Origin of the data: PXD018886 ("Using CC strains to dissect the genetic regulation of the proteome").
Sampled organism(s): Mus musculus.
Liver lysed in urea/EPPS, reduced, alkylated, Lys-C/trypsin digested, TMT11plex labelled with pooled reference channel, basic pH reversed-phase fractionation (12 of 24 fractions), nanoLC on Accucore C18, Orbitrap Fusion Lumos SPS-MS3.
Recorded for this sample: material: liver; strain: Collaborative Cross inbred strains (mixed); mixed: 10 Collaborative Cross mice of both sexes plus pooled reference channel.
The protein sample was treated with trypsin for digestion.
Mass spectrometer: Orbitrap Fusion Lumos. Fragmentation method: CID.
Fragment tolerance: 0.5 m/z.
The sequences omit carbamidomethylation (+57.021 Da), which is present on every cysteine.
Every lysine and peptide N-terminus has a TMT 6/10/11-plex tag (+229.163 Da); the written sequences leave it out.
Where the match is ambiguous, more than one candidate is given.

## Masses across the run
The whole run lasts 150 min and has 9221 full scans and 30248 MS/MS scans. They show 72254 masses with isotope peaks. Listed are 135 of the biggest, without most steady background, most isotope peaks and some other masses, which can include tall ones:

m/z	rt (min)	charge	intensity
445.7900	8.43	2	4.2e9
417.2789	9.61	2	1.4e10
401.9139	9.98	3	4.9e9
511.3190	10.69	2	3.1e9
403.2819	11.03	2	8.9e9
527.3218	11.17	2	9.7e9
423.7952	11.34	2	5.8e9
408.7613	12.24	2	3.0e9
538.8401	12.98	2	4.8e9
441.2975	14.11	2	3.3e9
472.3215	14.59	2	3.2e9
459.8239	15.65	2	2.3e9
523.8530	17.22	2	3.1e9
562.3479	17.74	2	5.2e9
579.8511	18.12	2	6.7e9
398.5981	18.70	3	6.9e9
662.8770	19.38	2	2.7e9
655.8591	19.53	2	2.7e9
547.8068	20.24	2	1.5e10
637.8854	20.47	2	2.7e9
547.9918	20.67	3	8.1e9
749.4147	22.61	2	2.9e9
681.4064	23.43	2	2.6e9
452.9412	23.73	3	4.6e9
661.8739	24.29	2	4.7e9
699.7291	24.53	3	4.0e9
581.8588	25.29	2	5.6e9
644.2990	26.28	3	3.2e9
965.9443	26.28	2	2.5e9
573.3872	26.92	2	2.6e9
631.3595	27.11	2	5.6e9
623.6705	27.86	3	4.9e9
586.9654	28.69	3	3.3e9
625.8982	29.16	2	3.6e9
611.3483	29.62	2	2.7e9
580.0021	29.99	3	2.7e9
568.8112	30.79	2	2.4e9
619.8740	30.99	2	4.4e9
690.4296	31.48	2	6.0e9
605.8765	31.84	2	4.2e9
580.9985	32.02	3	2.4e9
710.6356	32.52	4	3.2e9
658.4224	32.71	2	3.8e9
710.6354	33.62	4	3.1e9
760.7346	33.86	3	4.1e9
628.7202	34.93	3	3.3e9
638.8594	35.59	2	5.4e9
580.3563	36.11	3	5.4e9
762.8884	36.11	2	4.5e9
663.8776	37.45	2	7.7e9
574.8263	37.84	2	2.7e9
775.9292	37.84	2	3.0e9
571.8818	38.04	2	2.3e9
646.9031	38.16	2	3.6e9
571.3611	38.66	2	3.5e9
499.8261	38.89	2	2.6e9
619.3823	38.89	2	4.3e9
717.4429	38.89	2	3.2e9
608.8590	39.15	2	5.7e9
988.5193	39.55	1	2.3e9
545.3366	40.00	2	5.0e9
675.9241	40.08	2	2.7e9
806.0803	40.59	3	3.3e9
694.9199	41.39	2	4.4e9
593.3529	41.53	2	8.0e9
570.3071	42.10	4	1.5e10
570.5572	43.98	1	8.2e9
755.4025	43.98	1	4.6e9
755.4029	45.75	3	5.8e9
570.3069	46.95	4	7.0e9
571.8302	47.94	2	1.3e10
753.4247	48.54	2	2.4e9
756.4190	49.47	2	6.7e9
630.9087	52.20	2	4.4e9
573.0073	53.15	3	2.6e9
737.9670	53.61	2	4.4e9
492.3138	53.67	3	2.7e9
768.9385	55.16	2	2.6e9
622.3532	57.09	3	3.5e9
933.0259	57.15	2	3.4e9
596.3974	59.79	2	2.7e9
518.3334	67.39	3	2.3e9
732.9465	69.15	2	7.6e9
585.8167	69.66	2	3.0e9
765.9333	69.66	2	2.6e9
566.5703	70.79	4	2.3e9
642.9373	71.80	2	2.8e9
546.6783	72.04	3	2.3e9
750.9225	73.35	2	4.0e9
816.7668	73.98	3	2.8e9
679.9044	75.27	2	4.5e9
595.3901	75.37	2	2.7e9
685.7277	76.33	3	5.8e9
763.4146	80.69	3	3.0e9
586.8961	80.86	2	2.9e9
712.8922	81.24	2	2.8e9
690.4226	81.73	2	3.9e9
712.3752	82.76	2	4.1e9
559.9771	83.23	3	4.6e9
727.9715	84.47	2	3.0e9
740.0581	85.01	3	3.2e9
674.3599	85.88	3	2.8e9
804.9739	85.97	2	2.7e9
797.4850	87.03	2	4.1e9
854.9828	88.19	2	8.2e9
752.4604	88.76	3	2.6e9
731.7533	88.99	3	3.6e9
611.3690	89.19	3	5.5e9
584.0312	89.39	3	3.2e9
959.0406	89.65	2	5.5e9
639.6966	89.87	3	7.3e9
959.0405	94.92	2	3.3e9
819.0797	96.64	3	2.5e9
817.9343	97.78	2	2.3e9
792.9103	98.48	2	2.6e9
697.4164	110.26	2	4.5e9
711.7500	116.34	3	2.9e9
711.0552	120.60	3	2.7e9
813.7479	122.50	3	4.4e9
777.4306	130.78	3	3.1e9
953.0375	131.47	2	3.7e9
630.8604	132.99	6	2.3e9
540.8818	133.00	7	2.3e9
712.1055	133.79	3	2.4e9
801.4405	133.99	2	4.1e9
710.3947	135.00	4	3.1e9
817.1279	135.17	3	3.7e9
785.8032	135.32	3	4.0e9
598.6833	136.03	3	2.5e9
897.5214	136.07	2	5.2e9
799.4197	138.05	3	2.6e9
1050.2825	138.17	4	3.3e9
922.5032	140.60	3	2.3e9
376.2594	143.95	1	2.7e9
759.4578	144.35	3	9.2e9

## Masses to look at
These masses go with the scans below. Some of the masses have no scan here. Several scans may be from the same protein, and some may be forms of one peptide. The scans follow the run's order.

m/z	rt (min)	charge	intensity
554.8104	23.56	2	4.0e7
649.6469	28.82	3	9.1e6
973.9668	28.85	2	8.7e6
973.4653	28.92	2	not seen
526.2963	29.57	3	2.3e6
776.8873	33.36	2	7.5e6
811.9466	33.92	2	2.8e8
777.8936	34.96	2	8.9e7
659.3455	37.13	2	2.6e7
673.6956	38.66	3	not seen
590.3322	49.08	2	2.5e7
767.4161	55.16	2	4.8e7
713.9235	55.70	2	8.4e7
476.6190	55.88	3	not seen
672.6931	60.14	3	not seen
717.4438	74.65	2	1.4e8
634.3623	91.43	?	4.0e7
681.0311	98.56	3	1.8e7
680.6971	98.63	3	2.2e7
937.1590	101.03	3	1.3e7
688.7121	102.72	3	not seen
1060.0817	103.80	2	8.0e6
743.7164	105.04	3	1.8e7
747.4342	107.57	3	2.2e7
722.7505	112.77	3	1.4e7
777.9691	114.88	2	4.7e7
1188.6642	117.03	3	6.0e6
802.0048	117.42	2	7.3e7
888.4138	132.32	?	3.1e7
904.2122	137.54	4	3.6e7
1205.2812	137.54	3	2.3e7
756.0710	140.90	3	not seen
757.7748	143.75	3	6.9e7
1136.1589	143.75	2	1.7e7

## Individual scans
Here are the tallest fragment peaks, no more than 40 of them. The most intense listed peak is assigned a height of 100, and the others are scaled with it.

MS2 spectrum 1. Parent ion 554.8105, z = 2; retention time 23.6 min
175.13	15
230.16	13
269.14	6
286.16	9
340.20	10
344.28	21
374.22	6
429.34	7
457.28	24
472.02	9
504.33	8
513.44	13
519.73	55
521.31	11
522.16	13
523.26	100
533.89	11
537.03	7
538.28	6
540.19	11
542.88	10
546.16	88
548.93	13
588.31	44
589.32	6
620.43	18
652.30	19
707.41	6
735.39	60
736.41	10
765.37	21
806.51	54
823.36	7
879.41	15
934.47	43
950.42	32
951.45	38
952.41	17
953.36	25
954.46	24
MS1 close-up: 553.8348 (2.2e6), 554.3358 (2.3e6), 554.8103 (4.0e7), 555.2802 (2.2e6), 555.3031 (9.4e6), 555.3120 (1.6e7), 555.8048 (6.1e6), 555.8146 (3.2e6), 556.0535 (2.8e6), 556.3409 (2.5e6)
Candidate peptides:
#1 NLMFAQR, probability 0.99
Protein: Bile salt export pump (Abcb11, Q9QY30)
Interpreted peaks: 546.16 parent-H2O 2+, 735.39 b4, 806.51 b5, 588.31 b3, 934.47 b6, 457.28 b2, 765.37 y6, 344.28 b1, 652.30 y5, 175.13 y1, 521.31 y4, 736.41 b4 M+1, 286.16 y2-NH3, 504.33 y4-NH3, 429.34 a2, 374.22 y3, 589.32 b3 M+1, 707.41 a4

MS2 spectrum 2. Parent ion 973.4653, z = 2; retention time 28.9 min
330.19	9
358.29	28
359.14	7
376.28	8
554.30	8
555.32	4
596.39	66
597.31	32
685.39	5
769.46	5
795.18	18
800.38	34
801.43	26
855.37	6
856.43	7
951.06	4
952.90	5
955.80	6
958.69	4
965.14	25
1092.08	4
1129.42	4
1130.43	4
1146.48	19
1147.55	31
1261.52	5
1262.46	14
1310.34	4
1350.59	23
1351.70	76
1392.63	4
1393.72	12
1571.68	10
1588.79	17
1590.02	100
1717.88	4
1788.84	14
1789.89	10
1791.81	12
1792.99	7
Candidate peptides:
#1 QPVMDCMSGDGYK, probability 0.99
Protein: Bile salt export pump (Abcb11, Q9QY30)
Interpreted peaks: 596.39 y3, 800.38 b5, 597.31 y3 M+1, 358.29 b1, 1350.59 b10, 1146.48 y8, 795.18 y12 2+, 1588.79 y12, 1571.68 y12-NH3, 330.19 a1, 376.28 y1, 554.30 b3, 359.14 b1 M+1, 855.37 y6, 1261.52 y9, 685.39 b4, 1392.63 y10, 1129.42 y8-NH3, 555.32 b3 M+1

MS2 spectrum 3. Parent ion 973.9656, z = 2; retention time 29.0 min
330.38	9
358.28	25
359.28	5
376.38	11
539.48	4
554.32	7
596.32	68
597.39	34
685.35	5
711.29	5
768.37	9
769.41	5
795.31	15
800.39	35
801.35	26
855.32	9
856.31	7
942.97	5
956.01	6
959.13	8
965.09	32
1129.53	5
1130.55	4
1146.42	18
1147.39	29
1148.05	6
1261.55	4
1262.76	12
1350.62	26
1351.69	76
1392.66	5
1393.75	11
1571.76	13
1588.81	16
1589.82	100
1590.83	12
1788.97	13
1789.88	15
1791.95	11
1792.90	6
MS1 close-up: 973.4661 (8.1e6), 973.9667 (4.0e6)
Candidate peptides:
#1 QPVMDCMSGDGYK with an M+1 precursor, probability 0.99
Protein: Bile salt export pump (Abcb11, Q9QY30)
Interpreted peaks: 596.32 y3, 800.39 b5, 597.39 y3 M+1, 1350.62 b10, 358.28 b1, 1146.42 y8, 1588.81 y12, 795.31 y12 2+, 1571.76 y12-NH3, 376.38 y1, 768.37 y5, 855.32 y6, 330.38 a1, 554.32 b3, 1392.66 y10, 1129.53 y8-NH3, 769.41 y5 M+1, 685.35 b4, 711.29 y4, 1261.55 y9, 1130.55 y8-NH3 M+1, 539.48 y2

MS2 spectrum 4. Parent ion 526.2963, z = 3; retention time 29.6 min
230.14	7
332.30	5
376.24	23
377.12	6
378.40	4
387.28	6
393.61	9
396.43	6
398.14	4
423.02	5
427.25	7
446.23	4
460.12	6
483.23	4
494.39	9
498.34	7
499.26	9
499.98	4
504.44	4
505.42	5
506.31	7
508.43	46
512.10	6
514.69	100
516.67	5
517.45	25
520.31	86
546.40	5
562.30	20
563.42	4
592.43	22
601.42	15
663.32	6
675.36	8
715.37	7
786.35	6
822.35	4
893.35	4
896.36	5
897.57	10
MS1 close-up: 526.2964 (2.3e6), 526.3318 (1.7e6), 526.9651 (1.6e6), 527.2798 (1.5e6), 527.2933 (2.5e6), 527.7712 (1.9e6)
Candidate peptides:
#1 NEELAQTWK, probability 0.99
Protein: Nuclear protein localization protein 4 homolog (Nploc4, A0A991EQV5)
Interpreted peaks: 520.31 parent-H2O 3+, 508.43 b7 2+, 376.24 y1, 592.43 b8-H2O 2+, 562.30 y2, 601.42 b8 2+, 393.61 b5 2+, 499.26 b7-H2O 2+, 715.37 b4, 396.43 y4 2+, 786.35 b5, 663.32 y3, 377.12 y1 M+1, 332.30 y3 2+, 563.42 y2 M+1

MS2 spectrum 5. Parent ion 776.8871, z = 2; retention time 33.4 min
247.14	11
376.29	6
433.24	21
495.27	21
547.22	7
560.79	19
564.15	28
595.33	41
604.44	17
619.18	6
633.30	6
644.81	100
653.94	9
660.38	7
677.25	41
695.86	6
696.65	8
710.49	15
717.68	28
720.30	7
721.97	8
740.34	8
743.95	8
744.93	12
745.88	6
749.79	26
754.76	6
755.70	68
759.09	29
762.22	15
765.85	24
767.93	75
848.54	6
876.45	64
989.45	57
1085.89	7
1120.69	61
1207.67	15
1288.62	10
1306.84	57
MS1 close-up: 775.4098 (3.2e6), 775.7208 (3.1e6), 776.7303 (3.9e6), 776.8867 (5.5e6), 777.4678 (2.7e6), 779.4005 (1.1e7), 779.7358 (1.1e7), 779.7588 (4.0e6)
Candidate peptides:
#1 ACASTGVIMSVNN, probability 0.99
Protein: Short-chain specific acyl-CoA dehydrogenase, mitochondrial (Acads, Q07417)
Interpreted peaks: 767.93 parent-H2O 2+, 876.45 b7, 1120.69 b9, 1306.84 b11, 989.45 b8, 677.25 y6, 564.15 y5, 433.24 y4 or a2, 1207.67 b10, 247.14 y2, 1288.62 b11-H2O, 547.22 y5-NH3, 720.30 b5, 660.38 y6-NH3, 619.18 b4, 848.54 a7

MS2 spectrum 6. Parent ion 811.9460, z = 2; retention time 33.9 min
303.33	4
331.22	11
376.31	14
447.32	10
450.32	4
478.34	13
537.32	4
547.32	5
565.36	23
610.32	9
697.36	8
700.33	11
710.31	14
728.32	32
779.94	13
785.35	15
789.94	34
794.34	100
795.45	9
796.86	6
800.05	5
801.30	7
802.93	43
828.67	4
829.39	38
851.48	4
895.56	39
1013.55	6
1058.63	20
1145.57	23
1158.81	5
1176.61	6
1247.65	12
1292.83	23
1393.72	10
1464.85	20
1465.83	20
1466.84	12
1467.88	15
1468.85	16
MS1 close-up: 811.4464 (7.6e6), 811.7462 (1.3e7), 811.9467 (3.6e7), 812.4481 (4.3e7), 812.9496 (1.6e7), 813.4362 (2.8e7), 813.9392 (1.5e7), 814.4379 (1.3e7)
Candidate peptides:
#1 TFSYTPSYAK, probability 0.99
Protein: Bile salt export pump (Abcb11, Q9QY30)
Interpreted peaks: 794.34 y5, 802.93 parent-H2O 2+, 895.56 y6, 829.39 b5, 728.32 b4, 1292.83 y9, 1145.57 y8, 565.36 b3, 1058.63 y7, 376.31 y1, 710.31 b4-H2O, 478.34 b2, 1247.65 b9, 700.33 a4, 331.22 b1, 447.32 y2, 610.32 y3, 795.45 y5 M+1, 697.36 y4, 1176.61 b8, 1013.55 b7, 547.32 b3-H2O, 450.32 a2, 537.32 a3, 303.33 a1

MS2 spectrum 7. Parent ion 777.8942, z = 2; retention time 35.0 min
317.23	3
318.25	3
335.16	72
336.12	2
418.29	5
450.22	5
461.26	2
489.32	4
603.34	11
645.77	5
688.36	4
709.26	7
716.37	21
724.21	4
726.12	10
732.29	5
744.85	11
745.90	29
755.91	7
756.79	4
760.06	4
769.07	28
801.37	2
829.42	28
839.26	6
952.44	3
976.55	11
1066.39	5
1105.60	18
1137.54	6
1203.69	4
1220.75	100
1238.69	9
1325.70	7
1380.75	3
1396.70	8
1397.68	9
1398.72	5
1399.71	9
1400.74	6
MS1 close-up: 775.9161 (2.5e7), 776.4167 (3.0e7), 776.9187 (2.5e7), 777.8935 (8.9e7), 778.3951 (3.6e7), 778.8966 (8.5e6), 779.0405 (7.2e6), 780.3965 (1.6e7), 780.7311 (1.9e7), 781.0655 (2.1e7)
Candidate peptides:
#1 STANLIFEDCR, probability 0.99
Protein: Short-chain specific acyl-CoA dehydrogenase, mitochondrial (Acads, Q07417)
Interpreted peaks: 1220.75 b9, 335.16 y2, 829.42 b6, 769.07 parent-H2O 2+, 716.37 b5, 1105.60 b8, 603.34 b4, 976.55 b7, 726.12 y5, 1238.69 y10, 709.26 y5-NH3, 839.26 y6, 1137.54 y9, 1066.39 y8, 418.29 b2, 450.22 y3, 489.32 b3, 1203.69 b9-NH3, 688.36 a5, 318.25 y2-NH3, 952.44 y7, 317.23 b1, 1380.75 b10, 461.26 a3

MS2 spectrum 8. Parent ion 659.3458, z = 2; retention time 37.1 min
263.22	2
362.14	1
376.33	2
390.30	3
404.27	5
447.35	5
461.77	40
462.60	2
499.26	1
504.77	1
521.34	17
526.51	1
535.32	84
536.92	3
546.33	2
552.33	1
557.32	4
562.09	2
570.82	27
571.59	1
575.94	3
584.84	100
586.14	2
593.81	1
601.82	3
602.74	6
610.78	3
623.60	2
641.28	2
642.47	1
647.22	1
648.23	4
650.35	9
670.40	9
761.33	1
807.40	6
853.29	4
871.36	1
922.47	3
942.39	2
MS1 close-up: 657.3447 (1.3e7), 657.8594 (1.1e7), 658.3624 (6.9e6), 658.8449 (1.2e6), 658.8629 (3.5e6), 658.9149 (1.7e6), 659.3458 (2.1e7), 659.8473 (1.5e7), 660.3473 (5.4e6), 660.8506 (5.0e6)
Candidate peptides:
#1 QAQLHDFVM, probability 0.99
Protein: Bile salt export pump (Abcb11, Q9QY30)
Interpreted peaks: 584.84 b8 2+, 535.32 b7 2+, 461.77 b6 2+, 650.35 parent-H2O 2+, 670.40 b4, 807.40 b5, 404.27 b5 2+, 557.32 b3, 648.23 y5, 922.47 b6

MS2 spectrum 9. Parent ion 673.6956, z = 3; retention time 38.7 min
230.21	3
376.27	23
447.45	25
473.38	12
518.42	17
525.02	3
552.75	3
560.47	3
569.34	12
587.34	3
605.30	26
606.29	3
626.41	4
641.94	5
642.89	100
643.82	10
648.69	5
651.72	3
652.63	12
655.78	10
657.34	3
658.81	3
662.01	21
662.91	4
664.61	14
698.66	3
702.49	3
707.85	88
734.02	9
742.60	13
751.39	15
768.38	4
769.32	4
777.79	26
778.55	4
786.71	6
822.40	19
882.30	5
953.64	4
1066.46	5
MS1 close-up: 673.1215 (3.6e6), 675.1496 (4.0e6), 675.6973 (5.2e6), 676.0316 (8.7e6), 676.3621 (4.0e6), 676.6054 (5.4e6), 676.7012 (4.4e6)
Candidate peptides:
#1 GIYGNFGQANYSAAK, probability 0.99
Protein: Peroxisomal multifunctional enzyme type 2 (Hsd17b4, P51660)
Interpreted peaks: 642.89 y10 2+, 707.85 b11 2+, 777.79 b13-H2O 2+, 605.30 y4, 447.45 y2, 376.27 y1, 822.40 b14 2+, 518.42 y3, 751.39 b12 2+ or y5-NH3, 742.60 b12-H2O 2+, 569.34 b9 2+, 1066.46 b8, 882.30 y6, 626.41 b10 2+, 768.38 y5, 953.64 y7, 606.29 y4 M+1, 587.34 y4-H2O

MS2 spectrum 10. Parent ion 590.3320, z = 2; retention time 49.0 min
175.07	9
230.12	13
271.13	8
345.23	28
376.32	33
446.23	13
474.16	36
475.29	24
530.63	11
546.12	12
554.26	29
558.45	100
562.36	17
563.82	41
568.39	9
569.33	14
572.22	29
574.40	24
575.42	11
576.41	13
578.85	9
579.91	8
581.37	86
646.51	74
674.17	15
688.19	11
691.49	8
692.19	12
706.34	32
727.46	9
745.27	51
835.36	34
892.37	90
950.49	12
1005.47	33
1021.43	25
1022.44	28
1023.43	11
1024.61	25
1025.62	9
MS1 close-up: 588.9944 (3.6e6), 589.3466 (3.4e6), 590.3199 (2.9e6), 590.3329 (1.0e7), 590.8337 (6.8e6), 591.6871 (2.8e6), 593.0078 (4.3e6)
Candidate peptides:
#1 DELSAFIR, probability 0.99
Protein: Apolipoprotein A-V (Apoa5, Q8C7G5)
Interpreted peaks: 892.37 b6, 581.37 parent-H2O 2+, 745.27 b5, 474.16 b2, 835.36 y7, 1005.47 b7, 706.34 y6, 345.23 b1, 674.17 b4, 569.33 b3-H2O, 446.23 a2, 175.07 y1, 271.13 y2-NH3

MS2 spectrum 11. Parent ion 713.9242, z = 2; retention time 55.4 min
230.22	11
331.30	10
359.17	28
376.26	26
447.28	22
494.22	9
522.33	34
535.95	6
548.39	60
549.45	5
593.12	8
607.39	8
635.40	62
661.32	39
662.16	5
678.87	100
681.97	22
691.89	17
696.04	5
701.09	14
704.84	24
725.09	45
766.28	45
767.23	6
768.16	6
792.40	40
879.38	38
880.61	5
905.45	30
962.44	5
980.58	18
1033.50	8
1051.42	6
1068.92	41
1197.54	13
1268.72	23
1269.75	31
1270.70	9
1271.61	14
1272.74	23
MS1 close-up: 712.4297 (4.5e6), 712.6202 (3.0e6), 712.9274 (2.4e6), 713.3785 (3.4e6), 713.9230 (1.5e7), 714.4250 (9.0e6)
Candidate peptides:
#1 EYLMITAK, probability 0.99
Protein: Hydroxylysine kinase (Hykk, Q5U5V2)
Interpreted peaks: 635.40 b3, 548.39 y3, 766.28 b4, 1068.92 y7, 792.40 y5, 661.32 y4, 879.38 b5, 522.33 b2, 905.45 y6, 359.17 b1, 376.26 y1, 704.84 parent-H2O 2+, 447.28 y2, 980.58 b6, 331.30 a1 or y4 2+, 494.22 a2, 1033.50 b7-H2O, 607.39 a3, 1051.42 b7, 767.23 b4 M+1, 662.16 y4 M+1, 549.45 y3 M+1, 962.44 b6-H2O

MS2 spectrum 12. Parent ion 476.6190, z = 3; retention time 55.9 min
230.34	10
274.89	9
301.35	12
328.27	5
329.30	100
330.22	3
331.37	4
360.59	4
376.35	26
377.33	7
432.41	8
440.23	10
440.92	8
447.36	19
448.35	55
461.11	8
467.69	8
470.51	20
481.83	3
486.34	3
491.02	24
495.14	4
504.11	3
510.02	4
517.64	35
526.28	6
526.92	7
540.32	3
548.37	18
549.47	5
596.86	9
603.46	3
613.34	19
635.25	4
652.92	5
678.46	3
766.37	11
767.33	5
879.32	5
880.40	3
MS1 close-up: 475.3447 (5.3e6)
Candidate peptides:
#1 EYLMITAK with an M+1 precursor, probability 0.99
Protein: Hydroxylysine kinase (Hykk, Q5U5V2)
Interpreted peaks: 517.64 b7-H2O 2+, 376.35 y1, 491.02 b6 2+, 470.51 parent-H2O 3+, 447.36 y2, 548.37 y3, 766.37 b4, 440.23 b5 2+, 274.89 y3 2+, 377.33 y1 M+1, 549.47 y3 M+1, 767.33 b4 M+1, 879.32 b5, 635.25 b3, 880.40 b5 M+1, 481.83 b6-H2O 2+

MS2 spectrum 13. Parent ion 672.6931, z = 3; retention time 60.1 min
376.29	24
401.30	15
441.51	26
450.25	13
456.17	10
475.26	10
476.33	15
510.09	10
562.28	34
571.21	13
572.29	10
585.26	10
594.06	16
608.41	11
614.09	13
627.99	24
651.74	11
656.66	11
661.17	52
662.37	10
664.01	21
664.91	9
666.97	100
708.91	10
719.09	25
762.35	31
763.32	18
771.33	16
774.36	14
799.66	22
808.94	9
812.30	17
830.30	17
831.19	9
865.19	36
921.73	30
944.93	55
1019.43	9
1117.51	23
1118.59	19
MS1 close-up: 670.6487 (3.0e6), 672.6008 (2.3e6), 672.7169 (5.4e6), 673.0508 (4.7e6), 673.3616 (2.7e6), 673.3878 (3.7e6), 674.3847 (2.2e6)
Candidate peptides:
#1 GPSPETGAAAM[Oxidation]AESIIIR, probability 0.60
Protein: Nuclear protein localization protein 4 homolog (Nploc4, A0A991EQV5), if the peptide is right
Interpreted peaks: 666.97 parent-H2O 3+, 865.19 b16 2+, 921.73 b17 2+, 401.30 y3, 608.41 b11 2+, 1019.43 y9

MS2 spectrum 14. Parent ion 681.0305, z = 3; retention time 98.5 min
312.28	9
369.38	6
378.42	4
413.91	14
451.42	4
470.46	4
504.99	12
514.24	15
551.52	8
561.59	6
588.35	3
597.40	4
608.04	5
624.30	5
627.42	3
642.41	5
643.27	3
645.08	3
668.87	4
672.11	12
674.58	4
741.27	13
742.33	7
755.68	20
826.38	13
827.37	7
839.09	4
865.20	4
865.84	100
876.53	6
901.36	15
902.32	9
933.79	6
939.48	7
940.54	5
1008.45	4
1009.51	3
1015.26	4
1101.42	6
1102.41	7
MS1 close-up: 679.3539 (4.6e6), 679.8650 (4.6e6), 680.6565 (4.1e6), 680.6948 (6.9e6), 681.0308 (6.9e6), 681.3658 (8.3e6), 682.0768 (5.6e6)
Candidate peptides:
#1 DLPSIAISLCGGLSDHR with an M+1 precursor, probability 0.99
Protein: Phosphatidate phosphatase LPIN1 (Lpin1, Q91ZP3)
Interpreted peaks: 901.36 y8, 514.24 y4, 413.91 b6 2+, 741.27 y7, 826.38 b6, 504.99 b8-H2O 2+, 902.32 y8 M+1, 312.28 y2, 551.52 y10 2+, 742.33 y7 M+1, 939.48 b7, 827.37 b6 M+1, 1101.42 y10, 642.41 b4, 940.54 b7 M+1, 624.30 b4-H2O, 608.04 y11 2+, 451.42 y8 2+, 865.20 b15 2+, 627.42 y5

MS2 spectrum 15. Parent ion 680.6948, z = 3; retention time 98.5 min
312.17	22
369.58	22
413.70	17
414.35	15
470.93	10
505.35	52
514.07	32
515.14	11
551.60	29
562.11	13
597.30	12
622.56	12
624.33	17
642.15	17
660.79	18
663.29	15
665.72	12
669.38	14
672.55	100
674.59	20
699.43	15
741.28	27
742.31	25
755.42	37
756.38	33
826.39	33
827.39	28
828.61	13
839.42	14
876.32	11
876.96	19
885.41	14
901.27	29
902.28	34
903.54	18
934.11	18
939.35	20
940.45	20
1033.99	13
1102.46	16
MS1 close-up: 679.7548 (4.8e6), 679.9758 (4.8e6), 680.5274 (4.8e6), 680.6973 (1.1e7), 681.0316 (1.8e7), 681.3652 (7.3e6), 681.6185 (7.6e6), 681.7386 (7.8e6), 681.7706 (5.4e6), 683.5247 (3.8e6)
Candidate peptides:
#1 DLPSIAISLCGGLSDHR, probability 0.95
Protein: Phosphatidate phosphatase LPIN1 (Lpin1, Q91ZP3)
Interpreted peaks: 755.42 b5, 826.39 b6, 514.07 y4, 901.27 y8, 551.60 y10 2+, 741.28 y7, 312.17 y2, 939.35 b7, 624.33 b4-H2O, 642.15 b4, 515.14 y4 M+1

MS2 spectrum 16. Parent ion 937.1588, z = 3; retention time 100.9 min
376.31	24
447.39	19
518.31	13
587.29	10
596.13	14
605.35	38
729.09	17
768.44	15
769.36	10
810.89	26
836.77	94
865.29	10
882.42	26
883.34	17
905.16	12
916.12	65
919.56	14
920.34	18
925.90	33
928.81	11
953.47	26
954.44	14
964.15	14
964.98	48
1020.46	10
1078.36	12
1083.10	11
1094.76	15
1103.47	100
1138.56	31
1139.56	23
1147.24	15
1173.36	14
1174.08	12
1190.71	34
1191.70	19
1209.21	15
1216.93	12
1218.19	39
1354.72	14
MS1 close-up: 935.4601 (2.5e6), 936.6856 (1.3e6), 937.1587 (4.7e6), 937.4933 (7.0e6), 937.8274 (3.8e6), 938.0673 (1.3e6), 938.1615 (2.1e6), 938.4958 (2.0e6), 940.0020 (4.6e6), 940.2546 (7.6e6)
Compared with scan 9, the neutral mass is about 790.39 Da heavier. The peaks in common include scan 9's y1, y2, y3, y4, y5, y6 and y7. Moved by the same mass, divided by the ion's charge: scan 9's b9 2+ to 964.98 (b17 2+ here), b11 2+ to 1103.47 (b19 2+ here).
Candidate peptides:
#1 ILMTSSASGIYGNFGQANYSAAK, probability 0.99
Protein: Peroxisomal multifunctional enzyme type 2 (Hsd17b4, P51660)
Interpreted peaks: 1103.47 b19 2+, 836.77 b14 2+, 964.98 b17 2+, 605.35 y4, 1190.71 b10, 1138.56 y9, 953.47 y7, 882.42 y6, 810.89 y13 2+, 376.31 y1, 1139.56 y9 M+1, 1191.70 b10 M+1, 447.39 y2, 883.34 y6 M+1, 729.09 y12 2+, 768.44 y5, 954.44 y7 M+1, 518.31 y3, 928.81 b16 2+, 769.36 y5 M+1, 587.29 b3 or y4-H2O, 1020.46 b8

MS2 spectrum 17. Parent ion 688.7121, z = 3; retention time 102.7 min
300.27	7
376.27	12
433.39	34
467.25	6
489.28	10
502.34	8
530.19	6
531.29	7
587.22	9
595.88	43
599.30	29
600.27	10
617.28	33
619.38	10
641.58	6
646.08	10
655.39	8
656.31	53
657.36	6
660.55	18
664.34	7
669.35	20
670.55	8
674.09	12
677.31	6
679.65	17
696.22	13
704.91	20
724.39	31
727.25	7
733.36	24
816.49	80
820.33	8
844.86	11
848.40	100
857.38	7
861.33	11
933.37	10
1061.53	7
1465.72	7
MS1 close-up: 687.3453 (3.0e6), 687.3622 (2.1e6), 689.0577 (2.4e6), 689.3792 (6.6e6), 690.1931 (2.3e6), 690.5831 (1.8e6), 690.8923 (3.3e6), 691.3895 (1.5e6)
Candidate peptides:
#1 ELFSNLQEFAGPS[Dehydrated]GK, probability 0.90
Protein: Methyltransferase hypoxia inducible domain containing 1 (Methig1, Q76I26)
Interpreted peaks: 816.49 b13 2+, 656.31 y5, 595.88 b8 2+, 433.39 y2, 724.39 b11-H2O 2+, 599.30 y4, 733.36 b11 2+, 669.35 b9 2+, 704.91 b10 2+, 660.55 b9-H2O 2+, 679.65 y11 2+, 376.27 y1, 619.38 b3, 600.27 y4 M+1, 933.37 b6, 587.22 b8-H2O 2+ or b8-NH3 2+, 502.34 y3, 820.33 b5, 1465.72 b11, 727.25 y6, 300.27 y4 2+, 1061.53 b7, 531.29 b7 2+, 857.38 y7-NH3, 467.25 b6 2+, 657.36 y5 M+1

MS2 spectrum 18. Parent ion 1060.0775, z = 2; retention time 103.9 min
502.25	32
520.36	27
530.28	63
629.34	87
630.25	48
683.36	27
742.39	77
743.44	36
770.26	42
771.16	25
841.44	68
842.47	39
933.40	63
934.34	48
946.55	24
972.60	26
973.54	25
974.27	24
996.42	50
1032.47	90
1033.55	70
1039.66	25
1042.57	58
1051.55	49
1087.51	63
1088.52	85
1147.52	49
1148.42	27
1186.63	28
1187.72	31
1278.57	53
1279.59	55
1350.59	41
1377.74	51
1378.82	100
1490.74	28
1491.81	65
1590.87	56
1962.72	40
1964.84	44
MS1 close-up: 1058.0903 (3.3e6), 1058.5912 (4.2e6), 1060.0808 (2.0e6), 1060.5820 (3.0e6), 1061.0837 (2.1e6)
Candidate peptides:
#1 GSGVVIVMDVYSYSGK, probability 0.99
Protein: Peroxisomal multifunctional enzyme type 2 (Hsd17b4, P51660)
Interpreted peaks: 1032.47 y7, 629.34 b5, 742.39 b6, 1033.55 y7 M+1, 841.44 b7, 933.40 y6, 1087.51 b9, 530.28 b4, 1278.57 y9, 1377.74 y10, 1147.52 y8, 1051.55 parent-H2O 2+, 934.34 y6 M+1, 770.26 y5, 842.47 b7 M+1, 743.44 b6 M+1, 502.25 a4 or y3-H2O, 1186.63 b10, 1490.74 y11, 683.36 y4, 520.36 y3, 1148.42 y8 M+1, 972.60 b8, 771.16 y5 M+1

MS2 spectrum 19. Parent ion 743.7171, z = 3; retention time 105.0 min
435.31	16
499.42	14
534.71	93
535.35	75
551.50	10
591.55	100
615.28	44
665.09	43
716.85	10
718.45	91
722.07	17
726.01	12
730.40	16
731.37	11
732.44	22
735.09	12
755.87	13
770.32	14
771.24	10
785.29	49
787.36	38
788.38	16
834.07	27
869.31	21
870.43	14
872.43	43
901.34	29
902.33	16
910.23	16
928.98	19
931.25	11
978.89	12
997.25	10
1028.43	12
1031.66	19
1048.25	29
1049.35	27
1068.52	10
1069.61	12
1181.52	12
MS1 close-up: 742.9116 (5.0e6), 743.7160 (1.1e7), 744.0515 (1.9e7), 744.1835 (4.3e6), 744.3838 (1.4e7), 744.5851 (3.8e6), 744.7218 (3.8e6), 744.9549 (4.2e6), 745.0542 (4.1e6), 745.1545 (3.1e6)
Candidate peptides:
#1 DQPSLVQAIFNGDPDEVR, probability 0.99
Protein: Serine/threonine-protein phosphatase 6 regulatory ankyrin repeat subunit A (Ankrd28, Q505D1)
Interpreted peaks: 591.55 b9 2+, 534.71 b8 2+, 615.28 y5, 665.09 b10 2+, 787.36 y7, 901.34 y8, 1048.25 y9, 869.31 b6, 722.07 b11 2+, 730.40 y6 or y13 2+, 902.33 y8 M+1, 788.38 y7 M+1, 870.43 b6 M+1, 770.32 b5 or y7-NH3, 978.89 b16 2+, 1028.43 b17 2+, 1181.52 b9, 1068.52 b8

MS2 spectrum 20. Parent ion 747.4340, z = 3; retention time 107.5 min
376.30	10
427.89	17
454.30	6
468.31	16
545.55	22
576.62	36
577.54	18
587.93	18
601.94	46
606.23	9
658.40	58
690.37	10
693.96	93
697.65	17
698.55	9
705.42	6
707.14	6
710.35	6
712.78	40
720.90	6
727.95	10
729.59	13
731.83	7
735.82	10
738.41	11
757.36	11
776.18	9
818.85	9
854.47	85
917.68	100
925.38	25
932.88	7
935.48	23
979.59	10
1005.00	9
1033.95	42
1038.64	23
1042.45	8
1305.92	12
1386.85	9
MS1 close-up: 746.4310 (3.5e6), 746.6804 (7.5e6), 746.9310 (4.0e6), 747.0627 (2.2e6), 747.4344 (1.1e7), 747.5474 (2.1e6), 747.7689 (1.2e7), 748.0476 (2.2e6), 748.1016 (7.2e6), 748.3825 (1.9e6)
Candidate peptides:
#1 RPNLPQPGILAPPWLEGR, probability 0.99
Protein: Antigen peptide transporter 2 (Tap2, Q61230)
Interpreted peaks: 917.68 b6-H2O, 693.96 b11 2+, 854.47 y7, 658.40 b10 2+, 601.94 b9 2+, 1033.95 b17 2+, 576.62 y10 2+, 925.38 y8, 935.48 b6, 1038.64 y9, 545.55 b8 2+, 427.89 y7 2+, 468.31 b6 2+, 1305.92 y12, 757.36 y6, 1386.85 b11, 1005.00 b16 2+, 710.35 b4, 454.30 y8-H2O 2+

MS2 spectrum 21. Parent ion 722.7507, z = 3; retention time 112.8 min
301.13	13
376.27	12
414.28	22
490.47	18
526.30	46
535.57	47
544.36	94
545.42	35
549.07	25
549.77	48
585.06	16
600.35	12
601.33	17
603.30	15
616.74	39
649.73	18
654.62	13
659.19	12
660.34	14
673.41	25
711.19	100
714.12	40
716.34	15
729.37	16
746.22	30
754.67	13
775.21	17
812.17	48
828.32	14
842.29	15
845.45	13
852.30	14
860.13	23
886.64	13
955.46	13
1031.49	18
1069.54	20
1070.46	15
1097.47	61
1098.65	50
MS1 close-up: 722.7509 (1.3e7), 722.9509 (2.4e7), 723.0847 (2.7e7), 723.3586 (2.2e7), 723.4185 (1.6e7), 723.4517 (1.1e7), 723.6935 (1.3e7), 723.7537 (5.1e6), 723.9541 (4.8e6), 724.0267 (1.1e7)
Candidate peptides:
#1 ALELDSNLYRIGQSK with an M+1 precursor, probability 0.45
Protein: Myosin-9 (Myh9, Q8VDD5), if the peptide is right
Interpreted peaks: 812.17 y12 2+, 414.28 b2, 852.30 b13 2+, 654.62 y9 2+, 886.64 b14-H2O 2+, 301.13 b1, 376.27 y1

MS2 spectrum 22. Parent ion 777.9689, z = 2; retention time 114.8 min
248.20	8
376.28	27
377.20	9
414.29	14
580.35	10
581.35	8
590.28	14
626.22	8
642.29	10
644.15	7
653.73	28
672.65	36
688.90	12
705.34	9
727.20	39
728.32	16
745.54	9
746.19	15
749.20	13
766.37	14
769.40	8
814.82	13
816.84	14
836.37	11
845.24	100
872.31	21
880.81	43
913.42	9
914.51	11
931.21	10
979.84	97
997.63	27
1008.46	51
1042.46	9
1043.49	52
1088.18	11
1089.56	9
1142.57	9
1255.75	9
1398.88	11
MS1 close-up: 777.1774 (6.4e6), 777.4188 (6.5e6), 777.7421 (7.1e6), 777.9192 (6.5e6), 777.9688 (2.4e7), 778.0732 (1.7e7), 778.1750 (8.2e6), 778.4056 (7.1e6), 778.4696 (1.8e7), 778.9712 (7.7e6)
Candidate peptides:
#1 ALVESVFGFK, probability 0.75
Protein: Hydroxylysine kinase (Hykk, Q5U5V2), if the peptide is right
Interpreted peaks: 727.20 y4, 376.28 y1, 728.32 y4 M+1, 414.29 b2, 580.35 y3, 642.29 b4, 1042.46 y7, 913.42 y6, 377.20 y1 M+1

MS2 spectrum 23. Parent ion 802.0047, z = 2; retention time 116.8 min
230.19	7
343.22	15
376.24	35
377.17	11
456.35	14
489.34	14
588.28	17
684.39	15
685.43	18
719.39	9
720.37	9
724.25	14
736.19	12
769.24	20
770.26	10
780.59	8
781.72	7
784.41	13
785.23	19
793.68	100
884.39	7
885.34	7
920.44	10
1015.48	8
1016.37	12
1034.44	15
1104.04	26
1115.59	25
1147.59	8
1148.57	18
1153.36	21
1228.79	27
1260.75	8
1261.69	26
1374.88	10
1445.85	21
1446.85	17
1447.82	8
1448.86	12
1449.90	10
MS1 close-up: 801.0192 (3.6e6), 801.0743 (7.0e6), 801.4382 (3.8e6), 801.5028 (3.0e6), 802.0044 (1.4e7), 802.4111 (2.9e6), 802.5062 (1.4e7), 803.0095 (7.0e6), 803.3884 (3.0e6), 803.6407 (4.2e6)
Candidate peptides:
#1 ILNNLSMVIK, probability 0.99
Protein: Bile salt export pump (Abcb11, Q9QY30)
Interpreted peaks: 376.24 y1, 588.28 y3, 684.39 b4, 343.22 b1, 489.34 y2, 456.35 b2, 377.17 y1 M+1, 719.39 y4, 1147.59 y8, 1015.48 b7, 1260.75 y9, 884.39 b6

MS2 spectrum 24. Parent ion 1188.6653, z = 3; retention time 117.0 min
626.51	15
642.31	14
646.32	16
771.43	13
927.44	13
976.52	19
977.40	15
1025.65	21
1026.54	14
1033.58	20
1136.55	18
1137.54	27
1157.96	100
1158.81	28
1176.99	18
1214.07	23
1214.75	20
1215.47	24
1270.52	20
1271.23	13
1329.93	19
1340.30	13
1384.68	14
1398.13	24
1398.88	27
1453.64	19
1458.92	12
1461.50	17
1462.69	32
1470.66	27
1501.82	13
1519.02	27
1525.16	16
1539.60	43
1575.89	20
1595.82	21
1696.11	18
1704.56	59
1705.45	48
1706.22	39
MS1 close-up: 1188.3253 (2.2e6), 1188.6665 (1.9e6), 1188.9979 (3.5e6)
Candidate peptides: no reliable match

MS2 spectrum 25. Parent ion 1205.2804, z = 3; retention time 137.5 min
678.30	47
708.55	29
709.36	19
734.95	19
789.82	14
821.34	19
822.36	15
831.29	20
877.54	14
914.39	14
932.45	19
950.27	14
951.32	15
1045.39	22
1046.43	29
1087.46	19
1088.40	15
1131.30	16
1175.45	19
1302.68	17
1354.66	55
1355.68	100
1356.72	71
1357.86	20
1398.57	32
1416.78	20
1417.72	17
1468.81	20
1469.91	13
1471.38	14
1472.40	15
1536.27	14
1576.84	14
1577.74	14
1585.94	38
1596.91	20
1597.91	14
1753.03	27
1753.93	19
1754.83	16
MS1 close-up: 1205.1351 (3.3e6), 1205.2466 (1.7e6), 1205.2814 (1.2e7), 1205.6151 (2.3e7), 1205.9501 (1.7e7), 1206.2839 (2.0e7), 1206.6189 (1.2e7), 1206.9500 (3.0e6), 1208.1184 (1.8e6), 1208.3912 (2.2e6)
Candidate peptides:
#1 SEQWATIEQLCSTVGVQLPGLHEFGAVGGSAR, probability 0.90
Protein: Nuclear protein localization protein 4 homolog (Nploc4, A0A991EQV5)
Interpreted peaks: 1354.66 y14, 678.30 y14 2+, 1398.57 b10-NH3, 708.55 b10 2+, 1045.39 b7, 831.29 b5, 932.45 b6, 821.34 y9, 1087.46 y11, 1302.68 b9, 1088.40 y11 M+1, 950.27 y10, 914.39 b6-H2O, 789.82 y16-NH3 2+ or y16-H2O 2+

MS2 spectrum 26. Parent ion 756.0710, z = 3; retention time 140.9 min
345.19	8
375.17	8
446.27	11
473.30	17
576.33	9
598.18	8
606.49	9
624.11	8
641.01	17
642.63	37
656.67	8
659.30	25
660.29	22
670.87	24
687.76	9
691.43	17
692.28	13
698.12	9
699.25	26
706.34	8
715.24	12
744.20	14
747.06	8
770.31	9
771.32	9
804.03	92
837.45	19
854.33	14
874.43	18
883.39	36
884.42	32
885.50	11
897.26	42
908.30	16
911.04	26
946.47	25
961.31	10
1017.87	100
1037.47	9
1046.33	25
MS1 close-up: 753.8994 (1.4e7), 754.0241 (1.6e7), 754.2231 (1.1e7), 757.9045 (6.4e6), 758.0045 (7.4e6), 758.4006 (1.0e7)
Candidate peptides:
#1 LLTVFAYGTYADYLAEAR, probability 0.90
Protein: COP9 signalosome complex subunit 7a (Cops7a, Q9CZ04)
Interpreted peaks: 911.04 b14 2+, 946.47 b15 2+, 670.87 b10-H2O 2+, 837.45 y7, 874.43 b6, 908.30 y8, 854.33 b13 2+, 715.24 b11 2+, 446.27 y4, 1037.47 b7 or b17-H2O 2+, 375.17 y3, 598.18 b9 2+, 706.34 b11-H2O 2+

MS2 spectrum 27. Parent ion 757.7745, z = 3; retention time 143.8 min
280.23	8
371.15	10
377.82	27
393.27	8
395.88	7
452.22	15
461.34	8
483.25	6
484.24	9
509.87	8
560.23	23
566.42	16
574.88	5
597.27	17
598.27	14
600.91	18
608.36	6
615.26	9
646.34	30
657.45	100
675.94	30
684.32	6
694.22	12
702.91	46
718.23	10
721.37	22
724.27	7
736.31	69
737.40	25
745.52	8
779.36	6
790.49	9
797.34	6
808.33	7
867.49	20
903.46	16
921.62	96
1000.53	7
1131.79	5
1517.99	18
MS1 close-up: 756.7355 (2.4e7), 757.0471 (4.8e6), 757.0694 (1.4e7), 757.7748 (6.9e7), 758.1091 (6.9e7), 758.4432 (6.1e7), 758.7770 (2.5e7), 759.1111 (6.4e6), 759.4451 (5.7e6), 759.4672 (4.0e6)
Candidate peptides:
#1 APPLLSLPLCILPPGSGSPR, probability 0.90
Protein: Protein PAXX (Paxx, Q8K0Y7)
Interpreted peaks: 657.45 y7, 921.62 b7, 736.31 y8-H2O, 702.91 b11 2+, 675.94 y13 2+, 646.34 b10 2+, 377.82 y8 2+, 737.40 y8-H2O M+1, 560.23 y6, 721.37 b5, 867.49 y9, 1517.99 b12, 903.46 b7-H2O, 566.42 b9 2+, 694.22 b11-H2O 2+, 790.49 b6-H2O, 461.34 b7 2+, 509.87 b8 2+, 608.36 b4, 1131.79 b9

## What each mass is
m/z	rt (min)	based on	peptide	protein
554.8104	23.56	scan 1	NLMFAQR	Abcb11
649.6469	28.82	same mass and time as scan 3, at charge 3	QPVMDCMSGDGYK with an M+1 precursor	Abcb11
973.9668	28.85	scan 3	QPVMDCMSGDGYK with an M+1 precursor	Abcb11
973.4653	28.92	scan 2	QPVMDCMSGDGYK	Abcb11
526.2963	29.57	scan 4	NEELAQTWK	Nploc4
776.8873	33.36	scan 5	ACASTGVIMSVNN	Acads
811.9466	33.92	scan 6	TFSYTPSYAK	Abcb11
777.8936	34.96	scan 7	STANLIFEDCR	Acads
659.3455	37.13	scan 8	QAQLHDFVM	Abcb11
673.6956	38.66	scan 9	GIYGNFGQANYSAAK	Hsd17b4
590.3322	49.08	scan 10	DELSAFIR	Apoa5
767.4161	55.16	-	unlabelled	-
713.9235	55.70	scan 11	EYLMITAK	Hykk
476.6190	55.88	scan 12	EYLMITAK with an M+1 precursor	Hykk
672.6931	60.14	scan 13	GPSPETGAAAM[Oxidation]AESIIIR (uncertain)	Nploc4, if the peptide is right
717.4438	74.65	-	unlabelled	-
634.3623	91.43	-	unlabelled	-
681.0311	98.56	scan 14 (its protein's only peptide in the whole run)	DLPSIAISLCGGLSDHR with an M+1 precursor	Lpin1 (rests on one peptide)
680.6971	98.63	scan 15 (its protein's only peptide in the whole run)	DLPSIAISLCGGLSDHR	Lpin1 (rests on one peptide)
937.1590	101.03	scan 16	ILMTSSASGIYGNFGQANYSAAK	Hsd17b4
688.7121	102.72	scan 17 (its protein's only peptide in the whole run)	ELFSNLQEFAGPS[Dehydrated]GK	Methig1 (rests on one peptide)
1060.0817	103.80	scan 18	GSGVVIVMDVYSYSGK	Hsd17b4
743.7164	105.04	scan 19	DQPSLVQAIFNGDPDEVR	Ankrd28
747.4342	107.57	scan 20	RPNLPQPGILAPPWLEGR	Tap2
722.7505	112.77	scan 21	ALELDSNLYRIGQSK with an M+1 precursor (only a guess)	Myh9, if the peptide is right
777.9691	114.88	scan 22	ALVESVFGFK (uncertain)	Hykk, if the peptide is right
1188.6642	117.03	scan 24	unlabelled	-
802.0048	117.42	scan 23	ILNNLSMVIK	Abcb11
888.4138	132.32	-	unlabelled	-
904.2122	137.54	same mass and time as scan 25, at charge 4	SEQWATIEQLCSTVGVQLPGLHEFGAVGGSAR	Nploc4
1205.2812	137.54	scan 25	SEQWATIEQLCSTVGVQLPGLHEFGAVGGSAR	Nploc4
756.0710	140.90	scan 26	LLTVFAYGTYADYLAEAR	Cops7a
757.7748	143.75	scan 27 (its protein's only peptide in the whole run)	APPLLSLPLCILPPGSGSPR	Paxx (rests on one peptide)
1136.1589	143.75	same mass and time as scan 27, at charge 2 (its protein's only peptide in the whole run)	APPLLSLPLCILPPGSGSPR	Paxx (rests on one peptide)

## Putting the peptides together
- Scans 1, 2, 3, 6, 8 and 23: 5 peptides of Bile salt export pump (Abcb11, Q9QY30). These scans cover residues 307-313, 400-412, 437-446, 1034-1043 and 1194-1202 of its 1321 residues.
- Scans 4 and 25: 2 peptides of Nuclear protein localization protein 4 homolog (Nploc4, A0A991EQV5). These scans cover residues 579-587 and 589-620 of its 651 residues. Scan 13 may belong here too.
- Scans 5 and 7: 2 peptides of Short-chain specific acyl-CoA dehydrogenase, mitochondrial (Acads, Q07417). These scans cover residues 108-120 and 237-247 of its 412 residues.
- Scans 9, 16 and 18: 3 peptides of Peroxisomal multifunctional enzyme type 2 (Hsd17b4, P51660). These scans cover residues 146-168 and 435-450 of its 735 residues.